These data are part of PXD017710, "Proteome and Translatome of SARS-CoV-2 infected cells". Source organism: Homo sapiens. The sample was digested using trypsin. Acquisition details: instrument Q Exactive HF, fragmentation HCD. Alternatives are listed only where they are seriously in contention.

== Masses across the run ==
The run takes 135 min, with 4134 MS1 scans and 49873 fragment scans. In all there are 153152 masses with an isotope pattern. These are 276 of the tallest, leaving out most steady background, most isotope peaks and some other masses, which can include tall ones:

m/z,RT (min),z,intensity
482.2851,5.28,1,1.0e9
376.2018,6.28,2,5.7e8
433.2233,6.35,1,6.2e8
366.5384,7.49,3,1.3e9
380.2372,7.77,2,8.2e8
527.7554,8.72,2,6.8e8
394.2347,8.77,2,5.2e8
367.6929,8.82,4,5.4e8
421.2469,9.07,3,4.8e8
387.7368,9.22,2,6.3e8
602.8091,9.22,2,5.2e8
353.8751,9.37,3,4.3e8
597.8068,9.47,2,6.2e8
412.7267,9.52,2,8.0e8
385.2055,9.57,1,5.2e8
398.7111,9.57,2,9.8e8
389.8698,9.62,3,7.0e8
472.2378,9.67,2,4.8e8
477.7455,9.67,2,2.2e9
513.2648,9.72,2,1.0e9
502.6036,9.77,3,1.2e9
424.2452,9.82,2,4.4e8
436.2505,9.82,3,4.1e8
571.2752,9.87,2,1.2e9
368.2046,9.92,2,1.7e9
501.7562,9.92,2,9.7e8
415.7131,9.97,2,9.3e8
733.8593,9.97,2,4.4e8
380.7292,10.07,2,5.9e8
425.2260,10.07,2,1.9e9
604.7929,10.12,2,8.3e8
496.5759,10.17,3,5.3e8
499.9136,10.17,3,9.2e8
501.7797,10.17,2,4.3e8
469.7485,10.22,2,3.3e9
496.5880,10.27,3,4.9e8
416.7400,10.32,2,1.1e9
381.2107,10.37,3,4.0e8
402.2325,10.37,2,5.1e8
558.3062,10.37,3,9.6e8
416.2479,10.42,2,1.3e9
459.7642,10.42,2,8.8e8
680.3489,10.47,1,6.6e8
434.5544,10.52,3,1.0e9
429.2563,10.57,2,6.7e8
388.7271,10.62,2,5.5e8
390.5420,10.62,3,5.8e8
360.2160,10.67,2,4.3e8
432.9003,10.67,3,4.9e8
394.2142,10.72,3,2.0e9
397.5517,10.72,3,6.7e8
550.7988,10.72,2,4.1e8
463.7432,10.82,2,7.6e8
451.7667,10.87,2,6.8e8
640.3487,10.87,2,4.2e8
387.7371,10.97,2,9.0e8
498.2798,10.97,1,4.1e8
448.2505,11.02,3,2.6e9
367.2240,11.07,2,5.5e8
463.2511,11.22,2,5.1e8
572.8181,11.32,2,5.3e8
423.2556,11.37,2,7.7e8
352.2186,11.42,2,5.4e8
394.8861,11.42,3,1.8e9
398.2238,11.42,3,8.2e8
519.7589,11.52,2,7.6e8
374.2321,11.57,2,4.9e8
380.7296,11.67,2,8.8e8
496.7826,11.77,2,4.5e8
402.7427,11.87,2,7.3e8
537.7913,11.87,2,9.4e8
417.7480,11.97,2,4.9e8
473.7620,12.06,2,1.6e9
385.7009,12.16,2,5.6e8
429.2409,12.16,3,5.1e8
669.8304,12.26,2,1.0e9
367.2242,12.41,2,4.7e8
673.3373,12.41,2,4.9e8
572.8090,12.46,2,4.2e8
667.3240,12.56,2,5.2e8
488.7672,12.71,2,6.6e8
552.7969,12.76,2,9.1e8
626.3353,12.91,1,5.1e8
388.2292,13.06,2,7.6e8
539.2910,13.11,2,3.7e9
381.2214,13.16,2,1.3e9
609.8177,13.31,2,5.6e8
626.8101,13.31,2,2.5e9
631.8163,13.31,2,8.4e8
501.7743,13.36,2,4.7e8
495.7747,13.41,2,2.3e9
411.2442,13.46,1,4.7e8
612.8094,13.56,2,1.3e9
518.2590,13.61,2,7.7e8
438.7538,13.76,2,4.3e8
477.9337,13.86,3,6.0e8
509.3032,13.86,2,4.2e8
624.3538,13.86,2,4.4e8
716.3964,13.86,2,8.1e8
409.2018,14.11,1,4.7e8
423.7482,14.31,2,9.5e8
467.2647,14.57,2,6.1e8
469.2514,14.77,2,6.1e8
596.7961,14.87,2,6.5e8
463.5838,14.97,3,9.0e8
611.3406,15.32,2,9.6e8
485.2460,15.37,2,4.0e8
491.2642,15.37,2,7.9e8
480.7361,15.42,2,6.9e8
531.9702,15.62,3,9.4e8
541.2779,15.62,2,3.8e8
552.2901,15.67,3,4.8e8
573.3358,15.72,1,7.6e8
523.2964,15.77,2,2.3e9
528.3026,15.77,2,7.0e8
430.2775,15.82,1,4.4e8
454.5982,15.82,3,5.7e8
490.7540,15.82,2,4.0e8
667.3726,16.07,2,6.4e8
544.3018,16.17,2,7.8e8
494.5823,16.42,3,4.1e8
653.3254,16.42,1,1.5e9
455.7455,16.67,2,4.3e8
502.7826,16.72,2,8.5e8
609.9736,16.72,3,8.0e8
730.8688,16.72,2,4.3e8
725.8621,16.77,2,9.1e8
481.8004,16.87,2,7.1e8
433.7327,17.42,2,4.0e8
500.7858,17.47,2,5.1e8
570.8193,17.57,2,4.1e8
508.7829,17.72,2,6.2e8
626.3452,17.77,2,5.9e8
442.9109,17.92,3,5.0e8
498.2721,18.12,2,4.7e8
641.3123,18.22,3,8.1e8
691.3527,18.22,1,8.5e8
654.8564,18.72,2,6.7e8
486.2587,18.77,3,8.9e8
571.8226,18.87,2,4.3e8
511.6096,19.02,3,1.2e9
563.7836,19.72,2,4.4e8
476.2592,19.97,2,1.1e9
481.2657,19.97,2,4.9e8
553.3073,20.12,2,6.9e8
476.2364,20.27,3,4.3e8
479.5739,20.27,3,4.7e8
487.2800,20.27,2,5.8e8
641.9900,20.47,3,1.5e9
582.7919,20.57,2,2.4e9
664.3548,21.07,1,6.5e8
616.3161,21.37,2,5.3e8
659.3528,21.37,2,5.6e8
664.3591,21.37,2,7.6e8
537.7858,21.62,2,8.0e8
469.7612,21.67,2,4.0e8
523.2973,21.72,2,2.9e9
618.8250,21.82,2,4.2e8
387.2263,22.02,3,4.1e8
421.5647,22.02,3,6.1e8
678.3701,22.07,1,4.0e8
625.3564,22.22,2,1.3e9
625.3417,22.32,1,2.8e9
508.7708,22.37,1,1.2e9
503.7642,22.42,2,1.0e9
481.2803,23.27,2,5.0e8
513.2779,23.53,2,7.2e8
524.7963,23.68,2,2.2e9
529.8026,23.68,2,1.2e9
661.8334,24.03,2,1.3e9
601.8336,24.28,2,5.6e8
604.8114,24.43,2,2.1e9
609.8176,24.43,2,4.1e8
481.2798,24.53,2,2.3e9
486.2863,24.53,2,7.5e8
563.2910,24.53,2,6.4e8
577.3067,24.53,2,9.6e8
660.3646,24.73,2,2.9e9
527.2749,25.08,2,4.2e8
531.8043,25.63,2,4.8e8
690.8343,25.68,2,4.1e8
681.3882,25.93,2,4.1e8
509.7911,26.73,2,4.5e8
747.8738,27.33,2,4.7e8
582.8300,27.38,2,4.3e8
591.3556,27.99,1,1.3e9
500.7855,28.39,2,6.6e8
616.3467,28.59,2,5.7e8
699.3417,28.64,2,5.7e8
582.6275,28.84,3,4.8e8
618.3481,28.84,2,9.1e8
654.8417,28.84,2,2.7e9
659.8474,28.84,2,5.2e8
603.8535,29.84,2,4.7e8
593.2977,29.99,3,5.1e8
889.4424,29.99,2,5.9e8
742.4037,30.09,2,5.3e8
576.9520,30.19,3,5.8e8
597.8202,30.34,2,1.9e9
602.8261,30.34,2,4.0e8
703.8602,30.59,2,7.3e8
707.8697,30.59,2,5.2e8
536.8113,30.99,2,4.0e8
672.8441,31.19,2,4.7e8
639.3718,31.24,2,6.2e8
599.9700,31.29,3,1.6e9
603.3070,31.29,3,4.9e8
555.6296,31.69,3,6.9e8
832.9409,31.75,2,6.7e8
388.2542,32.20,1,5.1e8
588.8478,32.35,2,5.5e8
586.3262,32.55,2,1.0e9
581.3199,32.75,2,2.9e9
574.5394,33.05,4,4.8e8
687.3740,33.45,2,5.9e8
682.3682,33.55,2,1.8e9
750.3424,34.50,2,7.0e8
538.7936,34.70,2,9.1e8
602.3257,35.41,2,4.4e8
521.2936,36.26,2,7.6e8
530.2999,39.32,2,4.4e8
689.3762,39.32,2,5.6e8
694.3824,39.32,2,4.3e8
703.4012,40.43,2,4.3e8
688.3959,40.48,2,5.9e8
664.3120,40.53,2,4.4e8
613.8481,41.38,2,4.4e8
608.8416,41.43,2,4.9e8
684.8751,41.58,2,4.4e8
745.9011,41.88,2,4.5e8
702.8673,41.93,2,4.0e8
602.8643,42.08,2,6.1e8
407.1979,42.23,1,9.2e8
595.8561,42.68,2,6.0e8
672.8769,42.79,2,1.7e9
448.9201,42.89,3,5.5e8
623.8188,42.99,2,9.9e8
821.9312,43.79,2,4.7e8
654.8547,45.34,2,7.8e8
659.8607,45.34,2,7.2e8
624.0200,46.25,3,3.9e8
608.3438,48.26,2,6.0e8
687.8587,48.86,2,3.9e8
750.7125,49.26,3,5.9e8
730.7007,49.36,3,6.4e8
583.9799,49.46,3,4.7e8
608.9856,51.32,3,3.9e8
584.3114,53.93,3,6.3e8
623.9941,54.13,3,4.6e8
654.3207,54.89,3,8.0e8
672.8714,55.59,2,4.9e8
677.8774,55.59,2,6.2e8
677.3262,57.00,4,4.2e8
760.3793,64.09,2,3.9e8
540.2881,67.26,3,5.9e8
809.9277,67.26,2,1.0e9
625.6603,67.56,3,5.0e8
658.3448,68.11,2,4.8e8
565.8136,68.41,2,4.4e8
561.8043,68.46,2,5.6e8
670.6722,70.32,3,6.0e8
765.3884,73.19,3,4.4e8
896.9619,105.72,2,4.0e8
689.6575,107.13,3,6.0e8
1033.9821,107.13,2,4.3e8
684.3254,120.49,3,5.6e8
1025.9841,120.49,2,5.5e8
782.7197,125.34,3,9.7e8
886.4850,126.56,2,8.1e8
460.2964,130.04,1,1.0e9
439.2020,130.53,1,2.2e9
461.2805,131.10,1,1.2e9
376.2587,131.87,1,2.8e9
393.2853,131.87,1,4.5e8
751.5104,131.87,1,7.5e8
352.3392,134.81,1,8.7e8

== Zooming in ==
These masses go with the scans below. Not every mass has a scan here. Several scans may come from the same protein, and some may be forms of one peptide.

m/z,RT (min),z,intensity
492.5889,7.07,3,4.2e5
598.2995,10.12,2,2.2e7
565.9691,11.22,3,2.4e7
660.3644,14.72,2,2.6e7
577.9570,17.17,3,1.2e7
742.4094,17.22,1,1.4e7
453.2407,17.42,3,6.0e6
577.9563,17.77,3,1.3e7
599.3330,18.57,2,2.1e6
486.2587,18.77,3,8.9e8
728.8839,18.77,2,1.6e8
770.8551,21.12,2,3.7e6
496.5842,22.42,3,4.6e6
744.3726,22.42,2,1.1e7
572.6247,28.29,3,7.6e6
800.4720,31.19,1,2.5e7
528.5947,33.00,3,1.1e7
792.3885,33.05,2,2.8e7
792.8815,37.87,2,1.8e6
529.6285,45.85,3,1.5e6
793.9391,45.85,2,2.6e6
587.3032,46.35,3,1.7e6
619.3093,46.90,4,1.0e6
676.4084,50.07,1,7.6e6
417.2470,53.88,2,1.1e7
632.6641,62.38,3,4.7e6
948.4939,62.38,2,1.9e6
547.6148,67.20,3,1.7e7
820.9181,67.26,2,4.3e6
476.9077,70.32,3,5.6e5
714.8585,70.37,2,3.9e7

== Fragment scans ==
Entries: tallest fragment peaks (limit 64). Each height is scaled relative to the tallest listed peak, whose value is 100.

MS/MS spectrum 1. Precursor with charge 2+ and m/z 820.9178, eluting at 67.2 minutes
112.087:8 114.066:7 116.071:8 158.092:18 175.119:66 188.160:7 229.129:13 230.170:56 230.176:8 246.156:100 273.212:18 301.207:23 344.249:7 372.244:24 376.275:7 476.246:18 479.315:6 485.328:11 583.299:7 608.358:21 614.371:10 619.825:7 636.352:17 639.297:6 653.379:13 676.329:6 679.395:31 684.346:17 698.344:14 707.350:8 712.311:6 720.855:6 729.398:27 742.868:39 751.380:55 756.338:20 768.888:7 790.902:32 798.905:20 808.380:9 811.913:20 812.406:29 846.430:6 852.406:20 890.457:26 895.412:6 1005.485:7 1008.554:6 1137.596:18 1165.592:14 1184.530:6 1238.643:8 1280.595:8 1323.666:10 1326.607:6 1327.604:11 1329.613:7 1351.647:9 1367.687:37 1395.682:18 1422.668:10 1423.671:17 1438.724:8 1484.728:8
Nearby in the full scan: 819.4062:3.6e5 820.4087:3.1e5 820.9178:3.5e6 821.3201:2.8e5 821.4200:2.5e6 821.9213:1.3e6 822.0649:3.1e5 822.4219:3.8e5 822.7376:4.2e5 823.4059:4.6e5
Peak identities:
* 175.119 = y1
* 246.156 = y2
* 476.246 = y4
* 676.329 = y6
* 890.457 = y8
* 1005.485 = y9
* 301.207 = b1
* 372.244 = b2
* 485.328 = b3
* 636.352 = b4
* 751.380 = b5
* 1165.592 = b9
* 1395.682 = b11
* 158.092 = y1-17
* 229.129 = y2-17
* 273.212 = a1
* 344.249 = a2
* 608.358 = a4
* 1137.596 = a9
* 1367.687 = a11
* 811.913 = p-18(2+)
* 812.406 = p-17(2+)
* 112.087 = imm. R-17
* 230.170 = whole tag
Sequences that fit:
#1 [+229.1629]-AALEDTLAETEAR plus a sodium ion in place of a proton (+21.982 Da), site not determined (confidence 0.90)

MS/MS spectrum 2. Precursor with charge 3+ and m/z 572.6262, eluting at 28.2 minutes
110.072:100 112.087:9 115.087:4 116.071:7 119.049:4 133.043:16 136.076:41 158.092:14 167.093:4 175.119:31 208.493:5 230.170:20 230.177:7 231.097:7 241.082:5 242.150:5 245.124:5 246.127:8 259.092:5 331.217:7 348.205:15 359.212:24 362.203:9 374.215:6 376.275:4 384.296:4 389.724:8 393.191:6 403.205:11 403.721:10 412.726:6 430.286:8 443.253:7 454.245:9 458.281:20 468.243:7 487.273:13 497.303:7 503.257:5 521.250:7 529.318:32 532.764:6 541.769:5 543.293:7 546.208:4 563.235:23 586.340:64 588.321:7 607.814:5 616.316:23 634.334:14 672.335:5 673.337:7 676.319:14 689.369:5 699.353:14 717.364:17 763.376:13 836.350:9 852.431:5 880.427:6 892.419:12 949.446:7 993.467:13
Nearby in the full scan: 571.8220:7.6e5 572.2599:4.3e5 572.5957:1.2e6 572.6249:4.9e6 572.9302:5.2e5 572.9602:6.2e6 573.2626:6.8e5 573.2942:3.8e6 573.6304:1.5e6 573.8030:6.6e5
Peak identities:
* 175.119 = y1
* 393.191 = y3
* 521.250 = y4
* 634.334 = y5
* 763.376 = y6
* 892.419 = y7
* 993.467 = y8
* 359.212 = b1
* 458.281 = b2
* 529.318 = b3
* 586.340 = b4
* 362.203 = b5(2+)
* 412.726 = b6(2+)
* 541.769 = b8(2+)
* 158.092 = y1-17
* 245.124 = y2-17
* 403.721 = b6-18(2+)
* 468.243 = b7-18(2+)
* 532.764 = b8-18(2+)
* 331.217 = a1
* 430.286 = a2
* 231.097 = int. TE
* 241.082 = int. EQ[+0.9840]-18
* 242.150 = int. LQ
* 259.092 = int. EQ[+0.9840]
* 110.072 = imm. H
* 112.087 = imm. R-17
* 230.170 = whole tag
Sequences that fit:
#1 [+229.1629]-EVAGHTEQ[+0.9840]LQMSR (confidence 0.99)

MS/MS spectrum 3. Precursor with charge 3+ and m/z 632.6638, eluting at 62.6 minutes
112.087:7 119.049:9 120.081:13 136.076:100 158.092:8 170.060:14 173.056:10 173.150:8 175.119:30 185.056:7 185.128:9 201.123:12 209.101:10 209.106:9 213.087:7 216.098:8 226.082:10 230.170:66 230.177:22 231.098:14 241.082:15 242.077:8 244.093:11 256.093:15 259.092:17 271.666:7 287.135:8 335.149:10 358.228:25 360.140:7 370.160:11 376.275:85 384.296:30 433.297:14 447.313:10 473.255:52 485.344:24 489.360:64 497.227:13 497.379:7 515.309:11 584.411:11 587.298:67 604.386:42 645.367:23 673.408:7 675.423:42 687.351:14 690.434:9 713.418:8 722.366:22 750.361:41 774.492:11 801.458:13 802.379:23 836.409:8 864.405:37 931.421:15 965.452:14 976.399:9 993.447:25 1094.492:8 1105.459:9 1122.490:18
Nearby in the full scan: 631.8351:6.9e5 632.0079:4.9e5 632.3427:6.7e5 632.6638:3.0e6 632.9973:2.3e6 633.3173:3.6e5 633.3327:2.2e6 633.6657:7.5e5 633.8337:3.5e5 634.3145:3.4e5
Peak identities:
* 376.275 = y1
* 489.360 = y2
* 604.386 = y3
* 675.423 = y4
* 774.492 = y5
* 358.228 = b1
* 473.255 = b2
* 587.298 = b3
* 750.361 = b4
* 864.405 = b5
* 993.447 = b6
* 1122.490 = b7
* 1105.459 = b7-17
* 722.366 = a4
* 836.409 = a5
* 965.452 = a6
* 1094.492 = a7
* 216.098 = int. NE-28
* 226.082 = int. NE-18
* 231.098 = int. EE-28
* 241.082 = int. EE-18
* 244.093 = int. NE
* 259.092 = int. EE
* 136.076 = imm. Y
* 230.170 = whole tag
Sequences that fit:
#1 [+229.1629]-QDNYNEEVADLK[+229.1629] (confidence 0.99)

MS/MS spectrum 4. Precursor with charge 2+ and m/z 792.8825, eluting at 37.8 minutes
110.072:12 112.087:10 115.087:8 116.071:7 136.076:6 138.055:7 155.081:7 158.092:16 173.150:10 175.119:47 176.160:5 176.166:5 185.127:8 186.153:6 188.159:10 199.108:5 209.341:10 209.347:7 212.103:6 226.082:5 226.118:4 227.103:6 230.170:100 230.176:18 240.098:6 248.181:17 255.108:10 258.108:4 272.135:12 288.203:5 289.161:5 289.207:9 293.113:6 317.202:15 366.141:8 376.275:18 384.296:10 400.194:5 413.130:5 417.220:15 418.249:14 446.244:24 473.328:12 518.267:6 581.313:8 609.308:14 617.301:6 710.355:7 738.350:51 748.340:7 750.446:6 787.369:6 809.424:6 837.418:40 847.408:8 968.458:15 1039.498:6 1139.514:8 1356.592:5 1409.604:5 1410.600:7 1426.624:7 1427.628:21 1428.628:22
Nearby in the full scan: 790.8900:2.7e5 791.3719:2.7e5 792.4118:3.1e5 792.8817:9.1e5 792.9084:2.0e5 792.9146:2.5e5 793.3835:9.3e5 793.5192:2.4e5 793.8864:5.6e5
Peak identities:
* 175.119 = y1
* 289.161 = y2
* 417.220 = y3
* 617.301 = y5
* 748.340 = y6
* 847.408 = y7
* 1139.514 = y9
* 317.202 = b1
* 446.244 = b2
* 609.308 = b3
* 738.350 = b4
* 837.418 = b5
* 968.458 = b6
* 1039.498 = b7
* 158.092 = y1-17
* 272.135 = y2-17
* 400.194 = y3-17
* 289.207 = a1
* 418.249 = a2
* 581.313 = a3
* 710.355 = a4
* 809.424 = a5
* 240.098 = int. EQ-18
* 258.108 = int. EQ
* 293.113 = int. Q[+0.9840]Y
* 112.087 = imm. R-17
* 136.076 = imm. Y
* 230.170 = whole tag
Sequences that fit:
#1 [+229.1629]-SQ[+0.9840]YEVMAEQNR (confidence 0.99)

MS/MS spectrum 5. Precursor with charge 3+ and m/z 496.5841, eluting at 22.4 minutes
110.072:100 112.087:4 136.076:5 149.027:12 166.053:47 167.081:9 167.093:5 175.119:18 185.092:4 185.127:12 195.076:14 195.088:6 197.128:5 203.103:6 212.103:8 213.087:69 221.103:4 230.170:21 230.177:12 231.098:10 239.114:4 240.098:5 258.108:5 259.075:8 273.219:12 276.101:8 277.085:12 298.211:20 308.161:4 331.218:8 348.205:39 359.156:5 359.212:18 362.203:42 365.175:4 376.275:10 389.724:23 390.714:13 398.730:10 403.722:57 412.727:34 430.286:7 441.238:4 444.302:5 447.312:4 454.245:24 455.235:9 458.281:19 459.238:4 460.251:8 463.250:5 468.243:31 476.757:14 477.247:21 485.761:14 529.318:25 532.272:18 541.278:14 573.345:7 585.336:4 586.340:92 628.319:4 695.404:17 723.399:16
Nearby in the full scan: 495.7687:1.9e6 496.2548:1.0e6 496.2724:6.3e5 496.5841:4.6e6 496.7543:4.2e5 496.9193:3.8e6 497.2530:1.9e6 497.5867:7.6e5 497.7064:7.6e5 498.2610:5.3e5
Relative to scan 2, the neutral mass is about 228.13 Da lighter. Recurring here: that scan's b1, b2, b3, b4, b5(2+) and b6(2+).
Peak identities:
* 166.053 = y1
* 359.212 = b1
* 458.281 = b2
* 529.318 = b3
* 586.340 = b4
* 723.399 = b5
* 362.203 = b5(2+)
* 412.727 = b6(2+)
* 477.247 = b7(2+)
* 541.278 = b8(2+)
* 276.101 = y2-18
* 277.085 = y2-17
* 403.722 = b6-18(2+)
* 468.243 = b7-18(2+)
* 532.272 = b8-18(2+)
* 331.218 = a1
* 430.286 = a2
* 695.404 = a5
* 167.093 = int. GH-28
* 195.088 = int. GH
* 203.103 = int. TE-28
* 213.087 = int. TE-18
* 221.103 = int. HT-18
* 231.098 = int. TE
* 239.114 = int. HT
* 240.098 = int. EQ-18
* 258.108 = int. EQ
* 359.156 = int. TEQ
* 110.072 = imm. H
* 230.170 = whole tag
Sequences that fit:
#1 [+229.1629]-EVAGHTEQLQM[+15.9949] (confidence 0.99)

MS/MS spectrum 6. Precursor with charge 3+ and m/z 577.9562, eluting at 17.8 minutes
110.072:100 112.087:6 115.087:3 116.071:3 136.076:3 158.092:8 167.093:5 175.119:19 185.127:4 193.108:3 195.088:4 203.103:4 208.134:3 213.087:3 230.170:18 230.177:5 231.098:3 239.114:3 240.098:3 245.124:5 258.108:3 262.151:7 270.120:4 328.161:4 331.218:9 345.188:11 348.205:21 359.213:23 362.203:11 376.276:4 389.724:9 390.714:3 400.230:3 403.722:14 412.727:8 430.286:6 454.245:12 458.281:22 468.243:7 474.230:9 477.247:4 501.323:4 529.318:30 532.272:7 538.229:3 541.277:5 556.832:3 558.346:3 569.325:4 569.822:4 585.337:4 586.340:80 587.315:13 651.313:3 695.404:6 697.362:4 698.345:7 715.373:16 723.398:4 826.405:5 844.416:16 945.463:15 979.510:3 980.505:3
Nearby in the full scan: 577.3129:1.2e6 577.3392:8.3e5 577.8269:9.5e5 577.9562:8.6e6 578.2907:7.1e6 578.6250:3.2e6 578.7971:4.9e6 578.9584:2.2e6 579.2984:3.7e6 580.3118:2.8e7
Compared with scan 2, the neutral mass is about 15.99 Da heavier. Shared peaks include that scan's b1, b2, b3, b4, b5(2+), b6(2+) and y1.
Peak identities:
* 175.119 = y1
* 262.151 = y2
* 538.229 = y4
* 651.313 = y5
* 359.213 = b1
* 458.281 = b2
* 529.318 = b3
* 586.340 = b4
* 723.398 = b5
* 362.203 = b5(2+)
* 412.727 = b6(2+)
* 477.247 = b7(2+)
* 541.277 = b8(2+)
* 158.092 = y1-17
* 245.124 = y2-17
* 345.188 = y3-64
* 474.230 = y4-64
* 587.315 = y5-64
* 715.373 = y6-64
* 844.416 = y7-64
* 945.463 = y8-64
* 403.722 = b6-18(2+)
* 468.243 = b7-18(2+)
* 532.272 = b8-18(2+)
* 331.218 = a1
* 430.286 = a2
* 501.323 = a3
* 558.346 = a4
* 695.404 = a5
* 167.093 = int. GH-28
* 195.088 = int. GH
* 203.103 = int. TE-28
* 213.087 = int. TE-18
* 231.098 = int. TE
* 239.114 = int. HT
* 240.098 = int. EQ-18
* 258.108 = int. EQ
* 110.072 = imm. H
* 112.087 = imm. R-17
* 230.170 = whole tag
Sequences that fit:
#1 [+229.1629]-EVAGHTEQLQ[+0.9840]M[+15.9949]SR (confidence 0.99)

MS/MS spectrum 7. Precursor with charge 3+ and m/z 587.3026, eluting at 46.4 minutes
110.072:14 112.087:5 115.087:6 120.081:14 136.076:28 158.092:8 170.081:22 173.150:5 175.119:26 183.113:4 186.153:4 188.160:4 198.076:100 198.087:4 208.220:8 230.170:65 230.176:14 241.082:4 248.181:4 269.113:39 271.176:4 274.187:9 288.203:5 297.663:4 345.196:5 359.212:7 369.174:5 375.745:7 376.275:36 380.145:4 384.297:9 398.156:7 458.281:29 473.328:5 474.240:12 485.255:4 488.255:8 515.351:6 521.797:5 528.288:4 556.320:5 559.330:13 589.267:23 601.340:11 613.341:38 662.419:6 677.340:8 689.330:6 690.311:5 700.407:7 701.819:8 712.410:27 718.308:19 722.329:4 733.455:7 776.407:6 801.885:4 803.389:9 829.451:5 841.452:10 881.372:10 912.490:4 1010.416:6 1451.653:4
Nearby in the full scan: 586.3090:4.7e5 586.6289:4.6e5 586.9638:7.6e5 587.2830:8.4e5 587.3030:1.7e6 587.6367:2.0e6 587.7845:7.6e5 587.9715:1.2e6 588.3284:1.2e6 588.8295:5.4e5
Peak identities:
* 376.275 = y1
* 375.745 = y4(2+)
* 521.797 = y6(2+)
* 359.212 = b1
* 474.240 = b2
* 589.267 = b3
* 718.308 = b4
* 881.372 = b5
* 1010.416 = b6
* 515.351 = y2-17
* 662.419 = y3-17
* 733.455 = y4-17
* 690.311 = a4
* 112.087 = imm. R-17
* 120.081 = imm. F
* 136.076 = imm. Y
* 230.170 = whole tag
Sequences that fit:
#1 [+229.1629]-EDDEYEAFRK[+229.1629] (confidence 0.99)

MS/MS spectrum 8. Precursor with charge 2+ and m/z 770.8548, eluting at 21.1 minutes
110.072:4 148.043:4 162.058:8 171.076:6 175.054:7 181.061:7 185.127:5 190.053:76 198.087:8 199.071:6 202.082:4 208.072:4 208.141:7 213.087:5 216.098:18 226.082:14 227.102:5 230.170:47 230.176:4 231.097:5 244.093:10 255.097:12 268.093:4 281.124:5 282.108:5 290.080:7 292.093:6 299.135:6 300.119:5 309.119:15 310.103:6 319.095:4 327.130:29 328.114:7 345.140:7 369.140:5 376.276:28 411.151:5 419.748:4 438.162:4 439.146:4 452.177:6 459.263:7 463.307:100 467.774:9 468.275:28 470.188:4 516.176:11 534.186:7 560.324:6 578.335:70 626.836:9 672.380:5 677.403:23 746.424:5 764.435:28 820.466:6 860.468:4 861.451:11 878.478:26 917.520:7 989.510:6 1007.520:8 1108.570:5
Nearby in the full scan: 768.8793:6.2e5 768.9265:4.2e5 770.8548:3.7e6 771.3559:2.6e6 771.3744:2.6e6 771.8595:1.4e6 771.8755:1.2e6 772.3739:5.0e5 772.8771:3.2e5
Peak identities:
* 376.276 = y1
* 463.307 = y2
* 578.335 = y3
* 677.403 = y4
* 764.435 = y5
* 878.478 = y6
* 1007.520 = y7
* 1108.570 = y8
* 190.053 = b1
* 319.095 = b2
* 534.186 = b4
* 560.324 = y3-18
* 746.424 = y5-18
* 860.468 = y6-18
* 861.451 = y6-17
* 989.510 = y7-18
* 255.097 = b2-64
* 369.140 = b3-64
* 470.188 = b4-64
* 516.176 = b4-18
* 162.058 = a1
* 198.087 = int. NT-18
* 202.082 = int. NS
* 213.087 = int. TE-18
* 216.098 = int. NT
* 226.082 = int. EN-18
* 231.097 = int. TE
* 244.093 = int. EN
* 327.130 = int. ENT-18
* 345.140 = int. ENT
* 230.170 = whole tag
Sequences that fit:
#1 [+42.0106]-M[+15.9949]ENTENSVDSK[+229.1629] (confidence 0.99)

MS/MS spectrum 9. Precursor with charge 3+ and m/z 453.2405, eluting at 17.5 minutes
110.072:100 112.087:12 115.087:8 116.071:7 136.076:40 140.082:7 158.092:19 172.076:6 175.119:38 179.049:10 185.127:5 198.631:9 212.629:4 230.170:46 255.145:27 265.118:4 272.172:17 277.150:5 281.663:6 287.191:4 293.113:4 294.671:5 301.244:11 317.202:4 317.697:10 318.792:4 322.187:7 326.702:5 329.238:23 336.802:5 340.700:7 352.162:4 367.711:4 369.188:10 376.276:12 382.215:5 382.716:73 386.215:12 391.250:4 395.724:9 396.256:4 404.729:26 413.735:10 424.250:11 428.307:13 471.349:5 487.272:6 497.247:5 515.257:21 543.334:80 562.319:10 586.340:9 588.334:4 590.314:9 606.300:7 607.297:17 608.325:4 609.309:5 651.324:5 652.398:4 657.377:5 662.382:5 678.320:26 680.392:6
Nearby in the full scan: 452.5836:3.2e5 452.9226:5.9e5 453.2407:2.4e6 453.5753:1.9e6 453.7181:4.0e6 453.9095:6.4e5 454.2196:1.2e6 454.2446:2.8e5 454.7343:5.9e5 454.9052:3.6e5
Peak identities:
* 175.119 = y1
* 272.172 = y2
* 386.215 = y3
* 515.257 = y4
* 678.320 = y5
* 329.238 = b1
* 428.307 = b2
* 543.334 = b3
* 680.392 = b4
* 340.700 = b4(2+)
* 158.092 = y1-17
* 255.145 = y2-17
* 369.188 = y3-17
* 497.247 = y4-18
* 662.382 = b4-18
* 301.244 = a1
* 652.398 = a4
* 265.118 = int. YE-28
* 293.113 = int. YE
* 352.162 = int. VDH
* 110.072 = imm. H
* 112.087 = imm. R-17
* 136.076 = imm. Y
* 230.170 = whole tag
Sequences that fit:
#1 [+229.1629]-VVDHYENPR (confidence 0.99)

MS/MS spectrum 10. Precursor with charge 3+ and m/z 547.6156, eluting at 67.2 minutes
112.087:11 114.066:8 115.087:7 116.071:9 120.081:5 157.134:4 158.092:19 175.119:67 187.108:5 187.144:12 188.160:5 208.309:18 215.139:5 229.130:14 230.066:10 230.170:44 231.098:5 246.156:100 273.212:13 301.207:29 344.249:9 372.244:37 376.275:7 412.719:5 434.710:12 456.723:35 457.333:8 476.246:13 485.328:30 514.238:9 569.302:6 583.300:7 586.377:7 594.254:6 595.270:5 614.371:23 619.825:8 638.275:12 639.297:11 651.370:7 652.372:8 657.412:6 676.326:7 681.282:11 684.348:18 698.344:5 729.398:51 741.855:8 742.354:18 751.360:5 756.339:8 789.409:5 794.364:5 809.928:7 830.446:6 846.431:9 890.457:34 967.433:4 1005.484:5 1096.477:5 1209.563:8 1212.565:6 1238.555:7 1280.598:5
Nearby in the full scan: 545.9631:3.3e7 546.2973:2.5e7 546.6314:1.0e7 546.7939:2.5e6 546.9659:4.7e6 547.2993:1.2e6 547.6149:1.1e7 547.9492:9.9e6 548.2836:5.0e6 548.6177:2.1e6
The same neutral mass as scan 1, at another charge and at about the same time. A modification may sit on another residue here, which would move the fragments between the two sites. Shared peaks include scan 1's b1, b2, b3, y1, y2, y4, y6 and y8.
Peak identities:
* 175.119 = y1
* 246.156 = y2
* 476.246 = y4
* 676.326 = y6
* 789.409 = y7
* 890.457 = y8
* 514.238 = y9(2+)
* 301.207 = b1
* 372.244 = b2
* 485.328 = b3
* 614.371 = b4
* 158.092 = y1-17
* 229.130 = y2-17
* 273.212 = a1
* 344.249 = a2
* 457.333 = a3
* 586.377 = a4
* 187.144 = int. TL-28
* 215.139 = int. TL
* 231.098 = int. ET
* 112.087 = imm. R-17
* 230.170 = whole tag
Sequences that fit:
#1 [+229.1629]-AALEDTLAETEAR plus a sodium ion in place of a proton (+21.982 Da), site not determined (confidence 0.90)

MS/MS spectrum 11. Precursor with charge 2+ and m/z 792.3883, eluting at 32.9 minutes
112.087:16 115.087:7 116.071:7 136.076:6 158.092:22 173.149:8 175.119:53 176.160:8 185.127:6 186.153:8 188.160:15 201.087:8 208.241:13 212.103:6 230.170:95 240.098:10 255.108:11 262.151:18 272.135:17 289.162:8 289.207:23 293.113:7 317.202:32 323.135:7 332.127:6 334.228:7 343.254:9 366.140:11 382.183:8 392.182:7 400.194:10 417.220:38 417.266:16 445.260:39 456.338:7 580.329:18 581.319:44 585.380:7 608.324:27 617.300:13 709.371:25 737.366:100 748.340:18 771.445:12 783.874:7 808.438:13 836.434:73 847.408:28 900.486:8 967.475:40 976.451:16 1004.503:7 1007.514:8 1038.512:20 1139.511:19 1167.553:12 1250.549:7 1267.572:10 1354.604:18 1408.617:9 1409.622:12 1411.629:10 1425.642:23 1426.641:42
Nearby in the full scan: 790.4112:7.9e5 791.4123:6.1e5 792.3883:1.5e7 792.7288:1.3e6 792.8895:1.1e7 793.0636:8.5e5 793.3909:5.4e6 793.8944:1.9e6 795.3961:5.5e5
Against scan 4, this peptide measures about 0.99 Da lighter. Shared peaks include scan 4's b1, y1, y2, y3, y5, y6, y7 and y9. Moved by the same mass: scan 4's b2 to 445.260, b3 to 608.324, b4 to 737.366, b5 to 836.434, b6 to 967.475.
Peak identities:
* 175.119 = y1
* 289.162 = y2
* 417.220 = y3
* 617.300 = y5
* 748.340 = y6
* 847.408 = y7
* 976.451 = y8
* 1139.511 = y9
* 1267.572 = y10
* 317.202 = b1
* 445.260 = b2
* 608.324 = b3
* 737.366 = b4
* 836.434 = b5
* 967.475 = b6
* 1038.512 = b7
* 1167.553 = b8
* 158.092 = y1-17
* 272.135 = y2-17
* 400.194 = y3-17
* 1250.549 = y10-17
* 289.207 = a1
* 417.266 = a2
* 580.329 = a3
* 709.371 = a4
* 808.438 = a5
* 783.874 = p-17(2+)
* 201.087 = int. AE
* 293.113 = int. YE
* 332.127 = int. MAE
* 392.182 = int. YEV
* 112.087 = imm. R-17
* 136.076 = imm. Y
* 230.170 = whole tag
Sequences that fit:
#1 [+229.1629]-SQYEVMAEQNR (confidence 0.99)

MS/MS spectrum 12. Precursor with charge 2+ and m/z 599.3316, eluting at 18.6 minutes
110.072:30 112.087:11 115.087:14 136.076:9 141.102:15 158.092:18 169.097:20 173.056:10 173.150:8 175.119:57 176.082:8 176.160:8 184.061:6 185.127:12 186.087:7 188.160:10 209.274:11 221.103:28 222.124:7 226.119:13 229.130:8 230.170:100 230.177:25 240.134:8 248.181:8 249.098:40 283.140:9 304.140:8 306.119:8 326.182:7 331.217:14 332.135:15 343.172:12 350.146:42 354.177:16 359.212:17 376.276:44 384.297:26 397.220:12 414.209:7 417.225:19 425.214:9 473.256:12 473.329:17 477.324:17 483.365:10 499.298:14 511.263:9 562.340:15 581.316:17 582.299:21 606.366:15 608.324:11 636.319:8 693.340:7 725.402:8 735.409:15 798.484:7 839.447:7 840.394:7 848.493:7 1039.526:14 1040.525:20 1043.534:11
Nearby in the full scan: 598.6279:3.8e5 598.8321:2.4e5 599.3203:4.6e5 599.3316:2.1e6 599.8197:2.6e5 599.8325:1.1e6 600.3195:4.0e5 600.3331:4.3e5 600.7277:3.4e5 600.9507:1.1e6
Peak identities:
* 376.276 = y1
* 562.340 = y3
* 725.402 = y4
* 473.256 = b3
* 636.319 = b4
* 693.340 = b5
* 608.324 = a4
* 136.076 = imm. Y
* 230.170 = whole tag
Sequences that fit:
#1 [+229.1629]-DAGYGEK[+229.1629] (confidence 0.65)

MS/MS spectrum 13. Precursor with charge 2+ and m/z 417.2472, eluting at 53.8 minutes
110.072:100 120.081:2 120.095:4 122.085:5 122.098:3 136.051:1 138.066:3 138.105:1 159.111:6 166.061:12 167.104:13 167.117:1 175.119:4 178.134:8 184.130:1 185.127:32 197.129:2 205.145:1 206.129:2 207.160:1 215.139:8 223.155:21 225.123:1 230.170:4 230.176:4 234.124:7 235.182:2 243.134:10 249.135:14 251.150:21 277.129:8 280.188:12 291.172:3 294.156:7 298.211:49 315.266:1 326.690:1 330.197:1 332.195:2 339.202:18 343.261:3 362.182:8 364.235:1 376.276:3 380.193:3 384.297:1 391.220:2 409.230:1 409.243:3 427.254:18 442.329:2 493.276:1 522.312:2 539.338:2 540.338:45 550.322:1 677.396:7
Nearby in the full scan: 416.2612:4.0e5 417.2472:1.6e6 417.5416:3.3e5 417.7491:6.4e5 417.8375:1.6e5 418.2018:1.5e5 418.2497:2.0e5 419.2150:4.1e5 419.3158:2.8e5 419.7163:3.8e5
Peak identities: nothing assigned
Sequences that fit: unassigned

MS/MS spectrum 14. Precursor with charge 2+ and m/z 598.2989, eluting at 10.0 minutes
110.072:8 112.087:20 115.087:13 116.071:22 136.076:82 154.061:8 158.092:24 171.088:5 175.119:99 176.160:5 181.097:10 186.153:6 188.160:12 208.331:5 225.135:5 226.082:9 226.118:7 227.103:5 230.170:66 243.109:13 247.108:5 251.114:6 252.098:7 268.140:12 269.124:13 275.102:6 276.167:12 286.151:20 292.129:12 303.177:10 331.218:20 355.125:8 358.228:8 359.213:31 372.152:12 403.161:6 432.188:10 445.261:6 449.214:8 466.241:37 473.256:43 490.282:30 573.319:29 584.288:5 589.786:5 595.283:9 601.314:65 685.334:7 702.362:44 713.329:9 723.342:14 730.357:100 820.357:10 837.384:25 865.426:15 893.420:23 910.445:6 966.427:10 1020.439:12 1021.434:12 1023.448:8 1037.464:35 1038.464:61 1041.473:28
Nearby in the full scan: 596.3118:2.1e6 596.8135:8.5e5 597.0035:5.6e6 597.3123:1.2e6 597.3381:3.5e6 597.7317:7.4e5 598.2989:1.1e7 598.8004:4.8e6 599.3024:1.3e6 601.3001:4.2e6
Peak identities:
* 175.119 = y1
* 303.177 = y2
* 466.241 = y3
* 595.283 = y4
* 723.342 = y5
* 837.384 = y6
* 359.213 = b1
* 473.256 = b2
* 601.314 = b3
* 730.357 = b4
* 893.420 = b5
* 158.092 = y1-17
* 286.151 = y2-17
* 449.214 = y3-17
* 820.357 = y6-17
* 584.288 = b3-17
* 713.329 = b4-17
* 331.218 = a1
* 445.261 = a2
* 573.319 = a3
* 702.362 = a4
* 865.426 = a5
* 589.786 = p-17(2+)
* 243.109 = int. NQ
* 292.129 = int. YQ
* 372.152 = int. NQE
* 112.087 = imm. R-17
* 136.076 = imm. Y
* 230.170 = whole tag
Sequences that fit:
#1 [+229.1629]-Q[+0.9840]NQEYQR (confidence 0.98)

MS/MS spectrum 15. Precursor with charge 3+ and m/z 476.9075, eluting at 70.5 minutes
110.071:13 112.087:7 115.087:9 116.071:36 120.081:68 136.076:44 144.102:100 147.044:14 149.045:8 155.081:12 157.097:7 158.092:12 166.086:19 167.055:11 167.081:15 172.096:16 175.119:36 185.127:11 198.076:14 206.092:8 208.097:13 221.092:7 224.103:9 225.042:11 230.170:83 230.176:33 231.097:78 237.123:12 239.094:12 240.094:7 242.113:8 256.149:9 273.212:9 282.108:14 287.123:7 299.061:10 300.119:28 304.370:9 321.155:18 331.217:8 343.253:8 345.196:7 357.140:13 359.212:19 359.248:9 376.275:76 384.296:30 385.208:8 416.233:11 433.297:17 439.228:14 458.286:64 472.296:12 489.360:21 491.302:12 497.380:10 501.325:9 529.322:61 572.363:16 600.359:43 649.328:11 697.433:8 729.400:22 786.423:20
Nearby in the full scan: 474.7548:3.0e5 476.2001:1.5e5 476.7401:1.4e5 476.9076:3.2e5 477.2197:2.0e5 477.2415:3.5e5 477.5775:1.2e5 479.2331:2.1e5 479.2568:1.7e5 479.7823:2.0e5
Peak identities:
* 231.097 = y2
* 343.253 = b1
* 458.286 = b2
* 529.322 = b3
* 600.359 = b4
* 729.400 = b5
* 786.423 = b6
* 501.325 = a3
* 572.363 = a4
* 224.103 = int. GPS-18
* 242.113 = int. GPS
* 282.108 = int. PSD-18
* 300.119 = int. PSD
* 357.140 = int. GPSD
* 230.170 = whole tag
Sequences that fit:
#1 [+229.1629]-IDAAEGPSDIPD (confidence 0.99)

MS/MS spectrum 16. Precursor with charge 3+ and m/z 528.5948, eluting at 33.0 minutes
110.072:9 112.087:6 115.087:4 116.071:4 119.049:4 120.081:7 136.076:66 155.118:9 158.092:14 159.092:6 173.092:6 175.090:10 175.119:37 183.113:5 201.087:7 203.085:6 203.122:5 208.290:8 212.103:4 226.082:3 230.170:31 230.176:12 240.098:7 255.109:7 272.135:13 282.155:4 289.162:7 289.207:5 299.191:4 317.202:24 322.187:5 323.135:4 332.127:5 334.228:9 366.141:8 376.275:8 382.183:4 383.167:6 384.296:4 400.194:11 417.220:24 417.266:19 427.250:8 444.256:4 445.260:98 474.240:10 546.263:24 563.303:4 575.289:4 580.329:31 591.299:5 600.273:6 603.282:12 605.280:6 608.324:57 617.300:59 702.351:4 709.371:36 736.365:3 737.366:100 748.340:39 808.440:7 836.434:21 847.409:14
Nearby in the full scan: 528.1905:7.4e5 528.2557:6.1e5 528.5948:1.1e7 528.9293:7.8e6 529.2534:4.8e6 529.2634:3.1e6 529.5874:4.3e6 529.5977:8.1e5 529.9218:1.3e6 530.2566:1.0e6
The same neutral mass as scan 11, in a different charge state and at about the same time. Recurring here: scan 11's b4, b5, y1, y2, y3, y5, y6 and y7.
Peak identities:
* 175.119 = y1
* 289.162 = y2
* 417.220 = y3
* 546.263 = y4
* 617.300 = y5
* 748.340 = y6
* 847.409 = y7
* 317.202 = b1
* 445.260 = b2
* 608.324 = b3
* 737.366 = b4
* 836.434 = b5
* 158.092 = y1-17
* 272.135 = y2-17
* 400.194 = y3-17
* 600.273 = y5-17
* 427.250 = b2-18
* 591.299 = b3-17
* 289.207 = a1
* 417.266 = a2
* 580.329 = a3
* 709.371 = a4
* 808.440 = a5
* 173.092 = int. AE-28
* 175.090 = int. MA-28
* 201.087 = int. AE
* 203.085 = int. MA
* 332.127 = int. MAE
* 112.087 = imm. R-17
* 136.076 = imm. Y
* 230.170 = whole tag
Sequences that fit:
#1 [+229.1629]-SQYEVMAEQNR (confidence 0.99)

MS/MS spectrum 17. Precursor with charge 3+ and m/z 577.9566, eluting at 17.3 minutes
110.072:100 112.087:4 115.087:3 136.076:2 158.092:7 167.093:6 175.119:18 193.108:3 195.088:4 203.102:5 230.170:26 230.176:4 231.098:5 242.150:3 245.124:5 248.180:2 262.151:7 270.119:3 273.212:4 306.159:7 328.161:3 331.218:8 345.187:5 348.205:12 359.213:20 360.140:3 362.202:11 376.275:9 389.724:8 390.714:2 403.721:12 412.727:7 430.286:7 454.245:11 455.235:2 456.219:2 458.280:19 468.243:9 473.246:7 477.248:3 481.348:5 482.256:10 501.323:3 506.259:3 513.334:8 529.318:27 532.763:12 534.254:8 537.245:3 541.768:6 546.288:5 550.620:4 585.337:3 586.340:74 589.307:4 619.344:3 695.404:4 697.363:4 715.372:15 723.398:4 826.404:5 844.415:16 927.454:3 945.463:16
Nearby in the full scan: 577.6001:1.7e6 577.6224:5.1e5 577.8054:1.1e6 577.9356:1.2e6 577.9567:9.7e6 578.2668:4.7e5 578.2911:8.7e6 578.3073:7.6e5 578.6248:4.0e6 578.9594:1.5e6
Same precursor as scan 6. A modification may sit on another residue here, which would move the fragments between the two sites. The peaks in common include that scan's b3, b4, b5, b5(2+), b6(2+), b7(2+), y1 and y2.
Peak identities:
* 175.119 = y1
* 262.151 = y2
* 537.245 = y4
* 359.213 = b1
* 458.280 = b2
* 529.318 = b3
* 586.340 = b4
* 723.398 = b5
* 362.202 = b5(2+)
* 412.727 = b6(2+)
* 477.248 = b7(2+)
* 541.768 = b8(2+)
* 158.092 = y1-17
* 245.124 = y2-17
* 345.187 = y3-64
* 473.246 = y4-64
* 715.372 = y6-64
* 844.415 = y7-64
* 945.463 = y8-64
* 403.721 = b6-18(2+)
* 468.243 = b7-18(2+)
* 532.763 = b8-18(2+)
* 589.307 = b9-18(2+)
* 331.218 = a1
* 430.286 = a2
* 501.323 = a3
* 695.404 = a5
* 167.093 = int. GH-28
* 195.088 = int. GH
* 203.102 = int. TE-28
* 231.098 = int. TE
* 242.150 = int. LQ
* 360.140 = int. TEQ[+0.9840]
* 110.072 = imm. H
* 112.087 = imm. R-17
* 230.170 = whole tag
Sequences that fit:
#1 [+229.1629]-EVAGHTEQ[+0.9840]LQM[+15.9949]SR (confidence 0.95)

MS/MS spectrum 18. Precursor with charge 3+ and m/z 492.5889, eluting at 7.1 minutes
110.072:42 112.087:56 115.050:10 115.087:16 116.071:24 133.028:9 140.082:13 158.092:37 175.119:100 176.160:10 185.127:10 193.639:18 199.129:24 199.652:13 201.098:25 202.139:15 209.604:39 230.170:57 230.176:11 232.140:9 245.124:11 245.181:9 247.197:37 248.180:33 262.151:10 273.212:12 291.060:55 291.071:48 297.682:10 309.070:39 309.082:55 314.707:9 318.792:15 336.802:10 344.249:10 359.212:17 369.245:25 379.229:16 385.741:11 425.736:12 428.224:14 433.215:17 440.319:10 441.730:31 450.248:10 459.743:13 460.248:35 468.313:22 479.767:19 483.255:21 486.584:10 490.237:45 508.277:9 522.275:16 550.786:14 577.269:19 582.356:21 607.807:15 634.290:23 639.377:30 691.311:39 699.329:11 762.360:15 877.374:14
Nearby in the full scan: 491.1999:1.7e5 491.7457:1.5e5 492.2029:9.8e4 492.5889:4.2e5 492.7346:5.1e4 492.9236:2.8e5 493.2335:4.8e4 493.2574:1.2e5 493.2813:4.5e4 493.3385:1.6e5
Peak identities:
* 175.119 = y1
* 262.151 = y2
* 433.215 = y4
* 490.237 = y5
* 577.269 = y6
* 634.290 = y7
* 691.311 = y8
* 877.374 = y10
* 193.639 = b1(2+)
* 450.248 = b7(2+)
* 522.275 = b9(2+)
* 550.786 = b10(2+)
* 607.807 = b11(2+)
* 158.092 = y1-17
* 245.124 = y2-17
* 468.313 = b2-17
* 582.356 = b3-17
* 639.377 = b4-17
* 441.730 = b7-17(2+)
* 486.584 = p-18(3+)
* 112.087 = imm. R-17
* 230.170 = whole tag
Sequences that fit:
#1 [+229.1629]-RVNGEGGSGGNSR (confidence 0.99)

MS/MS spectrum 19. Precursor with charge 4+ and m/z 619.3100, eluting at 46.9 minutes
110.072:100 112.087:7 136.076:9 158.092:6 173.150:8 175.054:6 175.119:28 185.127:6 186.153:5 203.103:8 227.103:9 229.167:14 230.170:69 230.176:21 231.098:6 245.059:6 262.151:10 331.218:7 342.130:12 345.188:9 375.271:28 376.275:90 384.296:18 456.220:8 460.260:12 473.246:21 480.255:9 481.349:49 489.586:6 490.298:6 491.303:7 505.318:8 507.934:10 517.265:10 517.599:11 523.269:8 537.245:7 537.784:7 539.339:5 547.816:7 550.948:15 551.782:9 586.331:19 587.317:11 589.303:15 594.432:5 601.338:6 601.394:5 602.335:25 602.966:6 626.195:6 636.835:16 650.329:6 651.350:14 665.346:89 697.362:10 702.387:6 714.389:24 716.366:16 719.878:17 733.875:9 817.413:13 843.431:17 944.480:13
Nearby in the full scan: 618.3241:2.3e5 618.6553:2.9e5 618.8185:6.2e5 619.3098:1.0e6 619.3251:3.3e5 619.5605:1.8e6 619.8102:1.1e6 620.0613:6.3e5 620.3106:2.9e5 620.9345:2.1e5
Against scan 17, the neutral mass is about 742.36 Da heavier. Shared peaks include that scan's y1, y2 and y4.
Peak identities:
* 175.119 = y1
* 262.151 = y2
* 537.245 = y4
* 650.329 = y5
* 331.218 = b1
* 460.260 = b2
* 589.303 = b3
* 702.387 = b4
* 817.413 = b5
* 551.782 = b7(2+)
* 636.835 = b9(2+)
* 665.346 = b10(2+)
* 733.875 = b11(2+)
* 489.586 = b11(3+)
* 523.269 = b12(3+)
* 158.092 = y1-17
* 345.188 = y3-64
* 473.246 = y4-64
* 586.331 = y5-64
* 714.389 = y6-64
* 843.431 = y7-64
* 944.480 = y8-64
* 110.072 = imm. H
* 112.087 = imm. R-17
* 230.170 = whole tag
Sequences that fit:
#1 [+229.1629]-TEELN[+0.9840]REVAGHTEQLQM[+15.9949]SR (confidence 0.99)

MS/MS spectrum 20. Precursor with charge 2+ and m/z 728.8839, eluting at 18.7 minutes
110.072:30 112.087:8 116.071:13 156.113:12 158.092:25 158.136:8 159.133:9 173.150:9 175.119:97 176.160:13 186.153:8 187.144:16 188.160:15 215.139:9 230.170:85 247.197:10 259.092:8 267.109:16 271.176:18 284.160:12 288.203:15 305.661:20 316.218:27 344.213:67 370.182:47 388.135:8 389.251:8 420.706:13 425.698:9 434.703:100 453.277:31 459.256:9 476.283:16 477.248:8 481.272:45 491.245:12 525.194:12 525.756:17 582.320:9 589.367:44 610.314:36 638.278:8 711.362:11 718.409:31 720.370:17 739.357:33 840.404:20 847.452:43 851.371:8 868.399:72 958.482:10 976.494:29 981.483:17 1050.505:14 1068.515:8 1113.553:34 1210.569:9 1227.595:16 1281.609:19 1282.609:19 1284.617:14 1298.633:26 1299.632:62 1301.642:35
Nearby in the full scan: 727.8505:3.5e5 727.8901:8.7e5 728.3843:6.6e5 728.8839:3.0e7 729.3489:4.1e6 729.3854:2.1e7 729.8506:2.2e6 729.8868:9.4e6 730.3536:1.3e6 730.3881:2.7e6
Peak identities:
* 175.119 = y1
* 288.203 = y2
* 389.251 = y3
* 476.283 = y4
* 589.367 = y5
* 718.409 = y6
* 847.452 = y7
* 976.494 = y8
* 1113.553 = y9
* 344.213 = b1
* 481.272 = b2
* 610.314 = b3
* 739.357 = b4
* 868.399 = b5
* 434.703 = b5(2+)
* 981.483 = b6
* 491.245 = b6(2+)
* 1068.515 = b7
* 158.092 = y1-17
* 271.176 = y2-17
* 459.256 = y4-17
* 958.482 = y8-18
* 851.371 = b5-17
* 425.698 = b5-18(2+)
* 1050.505 = b7-18
* 525.756 = b7-18(2+)
* 316.218 = a1
* 453.277 = a2
* 582.320 = a3
* 711.362 = a4
* 840.404 = a5
* 720.370 = p-17(2+)
* 187.144 = int. TL-28
* 215.139 = int. TL
* 259.092 = int. EE
* 267.109 = int. HE
* 388.135 = int. EEE
* 525.194 = int. HEEE
* 110.072 = imm. H
* 112.087 = imm. R-17
* 230.170 = whole tag
Sequences that fit:
#1 [+229.1629]-NHEEEISTLR (confidence 0.99)

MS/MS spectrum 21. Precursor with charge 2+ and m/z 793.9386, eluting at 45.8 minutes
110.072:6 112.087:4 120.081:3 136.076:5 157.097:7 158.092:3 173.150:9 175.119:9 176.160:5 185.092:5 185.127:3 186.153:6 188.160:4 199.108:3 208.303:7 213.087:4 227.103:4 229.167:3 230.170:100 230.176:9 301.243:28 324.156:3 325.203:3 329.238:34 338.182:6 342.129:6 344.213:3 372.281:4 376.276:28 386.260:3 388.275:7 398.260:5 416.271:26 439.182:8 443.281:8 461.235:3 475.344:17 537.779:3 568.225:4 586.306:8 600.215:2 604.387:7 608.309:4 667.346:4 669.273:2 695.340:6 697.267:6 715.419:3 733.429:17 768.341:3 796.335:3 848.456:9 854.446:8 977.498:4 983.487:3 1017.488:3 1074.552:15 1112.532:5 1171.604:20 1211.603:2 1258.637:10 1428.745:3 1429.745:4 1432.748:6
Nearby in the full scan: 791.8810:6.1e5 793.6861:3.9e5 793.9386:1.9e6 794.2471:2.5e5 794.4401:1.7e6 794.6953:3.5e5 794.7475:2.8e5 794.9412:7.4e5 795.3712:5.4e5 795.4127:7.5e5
Peak identities:
* 376.276 = y1
* 475.344 = y2
* 604.387 = y3
* 733.429 = y4
* 848.456 = y5
* 977.498 = y6
* 1074.552 = y7
* 537.779 = y7(2+)
* 1171.604 = y8
* 586.306 = y8(2+)
* 1258.637 = y9
* 329.238 = b1
* 416.271 = b2
* 854.446 = b6
* 983.487 = b7
* 1112.532 = b8
* 1211.603 = b9
* 715.419 = y4-18
* 398.260 = b2-18
* 301.243 = a1
* 388.275 = a2
* 157.097 = int. SP-28
* 185.092 = int. SP
* 199.108 = int. PE-28
* 227.103 = int. PE
* 324.156 = int. PPE
* 342.129 = int. PED
* 439.182 = int. PPED
* 568.225 = int. PPEDE
* 600.215 = int. PEDEE
* 697.267 = int. PPEDEE
* 230.170 = whole tag
Sequences that fit:
#1 [+229.1629]-VSPPEDEEVK[+229.1629] (confidence 0.99)

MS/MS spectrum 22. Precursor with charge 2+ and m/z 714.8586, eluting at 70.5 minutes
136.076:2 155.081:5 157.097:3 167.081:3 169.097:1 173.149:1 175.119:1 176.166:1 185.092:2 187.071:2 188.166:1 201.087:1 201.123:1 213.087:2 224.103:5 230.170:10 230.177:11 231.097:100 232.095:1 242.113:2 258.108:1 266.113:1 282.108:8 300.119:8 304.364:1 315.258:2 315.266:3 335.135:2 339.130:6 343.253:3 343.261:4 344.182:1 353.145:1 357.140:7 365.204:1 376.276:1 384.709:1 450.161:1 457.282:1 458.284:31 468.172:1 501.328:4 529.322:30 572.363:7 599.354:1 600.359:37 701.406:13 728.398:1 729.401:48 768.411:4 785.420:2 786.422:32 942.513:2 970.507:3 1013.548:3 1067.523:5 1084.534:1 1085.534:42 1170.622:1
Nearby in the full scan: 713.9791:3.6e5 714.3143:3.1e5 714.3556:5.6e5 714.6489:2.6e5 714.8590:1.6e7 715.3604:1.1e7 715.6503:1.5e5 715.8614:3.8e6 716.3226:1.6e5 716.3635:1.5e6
The same neutral mass as scan 15, in a different charge state and at about the same time. Recurring here: scan 15's b1, b2, b3, b4, b5, b6 and y2.
Peak identities:
* 231.097 = y2
* 344.182 = y3
* 343.253 = b1
* 458.284 = b2
* 529.322 = b3
* 600.359 = b4
* 729.401 = b5
* 786.422 = b6
* 970.507 = b8
* 1085.534 = b9
* 213.087 = y2-18
* 768.411 = b6-18
* 1067.523 = b9-18
* 315.258 = a1
* 501.328 = a3
* 572.363 = a4
* 701.406 = a5
* 942.513 = a8
* 155.081 = int. GP
* 157.097 = int. PS-28
* 167.081 = int. PS-18
* 185.092 = int. PS
* 187.071 = int. DA
* 201.087 = int. AE
* 224.103 = int. GPS-18
* 242.113 = int. GPS
* 258.108 = int. DAA
* 282.108 = int. PSD-18
* 300.119 = int. PSD
* 357.140 = int. GPSD
* 230.170 = whole tag
Sequences that fit:
#1 [+229.1629]-IDAAEGPSDIPD (confidence 0.99)

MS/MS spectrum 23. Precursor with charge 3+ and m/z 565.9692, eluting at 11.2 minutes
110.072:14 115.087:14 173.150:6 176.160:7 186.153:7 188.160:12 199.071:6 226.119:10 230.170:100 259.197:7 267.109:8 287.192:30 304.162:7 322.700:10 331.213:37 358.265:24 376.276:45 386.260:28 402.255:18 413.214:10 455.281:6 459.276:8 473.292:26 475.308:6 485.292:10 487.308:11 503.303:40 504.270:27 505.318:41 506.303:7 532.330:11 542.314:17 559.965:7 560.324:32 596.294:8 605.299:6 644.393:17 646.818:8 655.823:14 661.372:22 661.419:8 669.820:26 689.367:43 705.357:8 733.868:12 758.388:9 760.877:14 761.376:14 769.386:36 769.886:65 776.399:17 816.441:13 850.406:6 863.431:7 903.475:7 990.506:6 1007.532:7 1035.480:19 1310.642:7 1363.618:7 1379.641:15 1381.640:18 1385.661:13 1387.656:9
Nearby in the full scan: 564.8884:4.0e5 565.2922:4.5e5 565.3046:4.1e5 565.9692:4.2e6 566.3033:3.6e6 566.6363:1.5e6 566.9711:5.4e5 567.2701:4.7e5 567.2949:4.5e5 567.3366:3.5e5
Peak identities:
* 376.276 = y1
* 505.318 = y2
* 661.419 = y3
* 331.213 = y3(2+)
* 1007.532 = y7
* 504.270 = y7(2+)
* 1310.642 = y10
* 655.823 = y10(2+)
* 705.357 = y11(2+)
* 287.192 = b1
* 386.260 = b2
* 473.292 = b3
* 560.324 = b4
* 689.367 = b5
* 776.399 = b6
* 863.431 = b7
* 1035.480 = b9
* 596.294 = b10(2+)
* 487.308 = y2-18
* 644.393 = y3-17
* 322.700 = y3-17(2+)
* 816.441 = y5-17
* 903.475 = y6-17
* 990.506 = y7-17
* 646.818 = y10-18(2+)
* 455.281 = b3-18
* 542.314 = b4-18
* 758.388 = b6-18
* 259.197 = a1
* 358.265 = a2
* 532.330 = a4
* 661.372 = a5
* 559.965 = p-18(3+)
* 230.170 = whole tag
Sequences that fit:
#1 [+229.1629]-GVSSESSGDREK[+229.1629] (confidence 0.99)

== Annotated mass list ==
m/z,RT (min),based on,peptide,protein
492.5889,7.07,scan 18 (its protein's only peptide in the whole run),[+229.1629]-RVNGEGGSGGNSR,RSBN1L (rests on one peptide)
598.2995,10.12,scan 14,[+229.1629]-Q[+0.9840]NQEYQR,KRT19 (or a close relative)
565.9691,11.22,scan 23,[+229.1629]-GVSSESSGDREK[+229.1629],SF3B2
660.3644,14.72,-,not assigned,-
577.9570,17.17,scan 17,[+229.1629]-EVAGHTEQ[+0.9840]LQM[+15.9949]SR,KRT19 (or a close relative)
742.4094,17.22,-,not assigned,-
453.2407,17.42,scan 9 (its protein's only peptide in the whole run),[+229.1629]-VVDHYENPR,ISCU (rests on one peptide)
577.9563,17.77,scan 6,[+229.1629]-EVAGHTEQLQ[+0.9840]M[+15.9949]SR,KRT19 (or a close relative)
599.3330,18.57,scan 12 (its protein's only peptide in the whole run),[+229.1629]-DAGYGEK[+229.1629] (uncertain),"TAF1 (or a close relative), if the peptide is right (rests on one peptide)"
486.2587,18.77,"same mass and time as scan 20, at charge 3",[+229.1629]-NHEEEISTLR,KRT19 (or a close relative)
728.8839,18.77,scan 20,[+229.1629]-NHEEEISTLR,KRT19 (or a close relative)
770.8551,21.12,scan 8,[+42.0106]-M[+15.9949]ENTENSVDSK[+229.1629],CASP3
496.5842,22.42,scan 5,[+229.1629]-EVAGHTEQLQM[+15.9949],KRT19 (or a close relative)
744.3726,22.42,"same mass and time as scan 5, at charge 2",[+229.1629]-EVAGHTEQLQM[+15.9949],KRT19 (or a close relative)
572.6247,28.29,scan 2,[+229.1629]-EVAGHTEQ[+0.9840]LQMSR,KRT19 (or a close relative)
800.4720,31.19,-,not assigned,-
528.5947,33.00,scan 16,[+229.1629]-SQYEVMAEQNR,KRT19 (or a close relative)
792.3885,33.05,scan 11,[+229.1629]-SQYEVMAEQNR,KRT19 (or a close relative)
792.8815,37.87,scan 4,[+229.1629]-SQ[+0.9840]YEVMAEQNR,KRT19 (or a close relative)
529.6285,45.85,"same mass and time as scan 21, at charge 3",[+229.1629]-VSPPEDEEVK[+229.1629],SUGP1
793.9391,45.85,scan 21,[+229.1629]-VSPPEDEEVK[+229.1629],SUGP1
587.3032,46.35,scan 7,[+229.1629]-EDDEYEAFRK[+229.1629],SUGP1
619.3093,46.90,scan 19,[+229.1629]-TEELN[+0.9840]REVAGHTEQLQM[+15.9949]SR,KRT19 (or a close relative)
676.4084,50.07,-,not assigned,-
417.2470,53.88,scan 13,not assigned,-
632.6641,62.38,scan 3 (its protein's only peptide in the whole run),[+229.1629]-QDNYNEEVADLK[+229.1629],ASCC3 (rests on one peptide)
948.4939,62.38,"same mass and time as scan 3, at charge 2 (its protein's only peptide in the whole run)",[+229.1629]-QDNYNEEVADLK[+229.1629],ASCC3 (rests on one peptide)
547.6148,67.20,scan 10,[+229.1629]-AALEDTLAETEAR + a sodium ion in place of a proton (+21.982 Da) (site open),KRT19 (or a close relative)
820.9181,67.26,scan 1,"[+229.1629]-AALEDTLAETEAR plus a sodium ion in place of a proton (+21.982 Da), site not determined",KRT19 (or a close relative)
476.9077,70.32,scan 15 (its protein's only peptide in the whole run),[+229.1629]-IDAAEGPSDIPD,CDKN2A (rests on one peptide)
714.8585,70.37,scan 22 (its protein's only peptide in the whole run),[+229.1629]-IDAAEGPSDIPD,CDKN2A (rests on one peptide)

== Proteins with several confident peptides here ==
- Scans 1, 2, 4, 5, 6, 10, 11, 14, 16, 17, 19 and 20: 7 peptides of Keratin, type I cytoskeletal 19 (KRT19, P08727). These scans cover residues 217-226, 254-264, 275-293, 318-330 and 359-365 of its 400 residues.
- Scans 7 and 21: 2 peptides of SURP and G-patch domain-containing protein 1 (SUGP1, Q8IWZ8). These scans cover residues 255-264 and 615-624 of its 645 residues.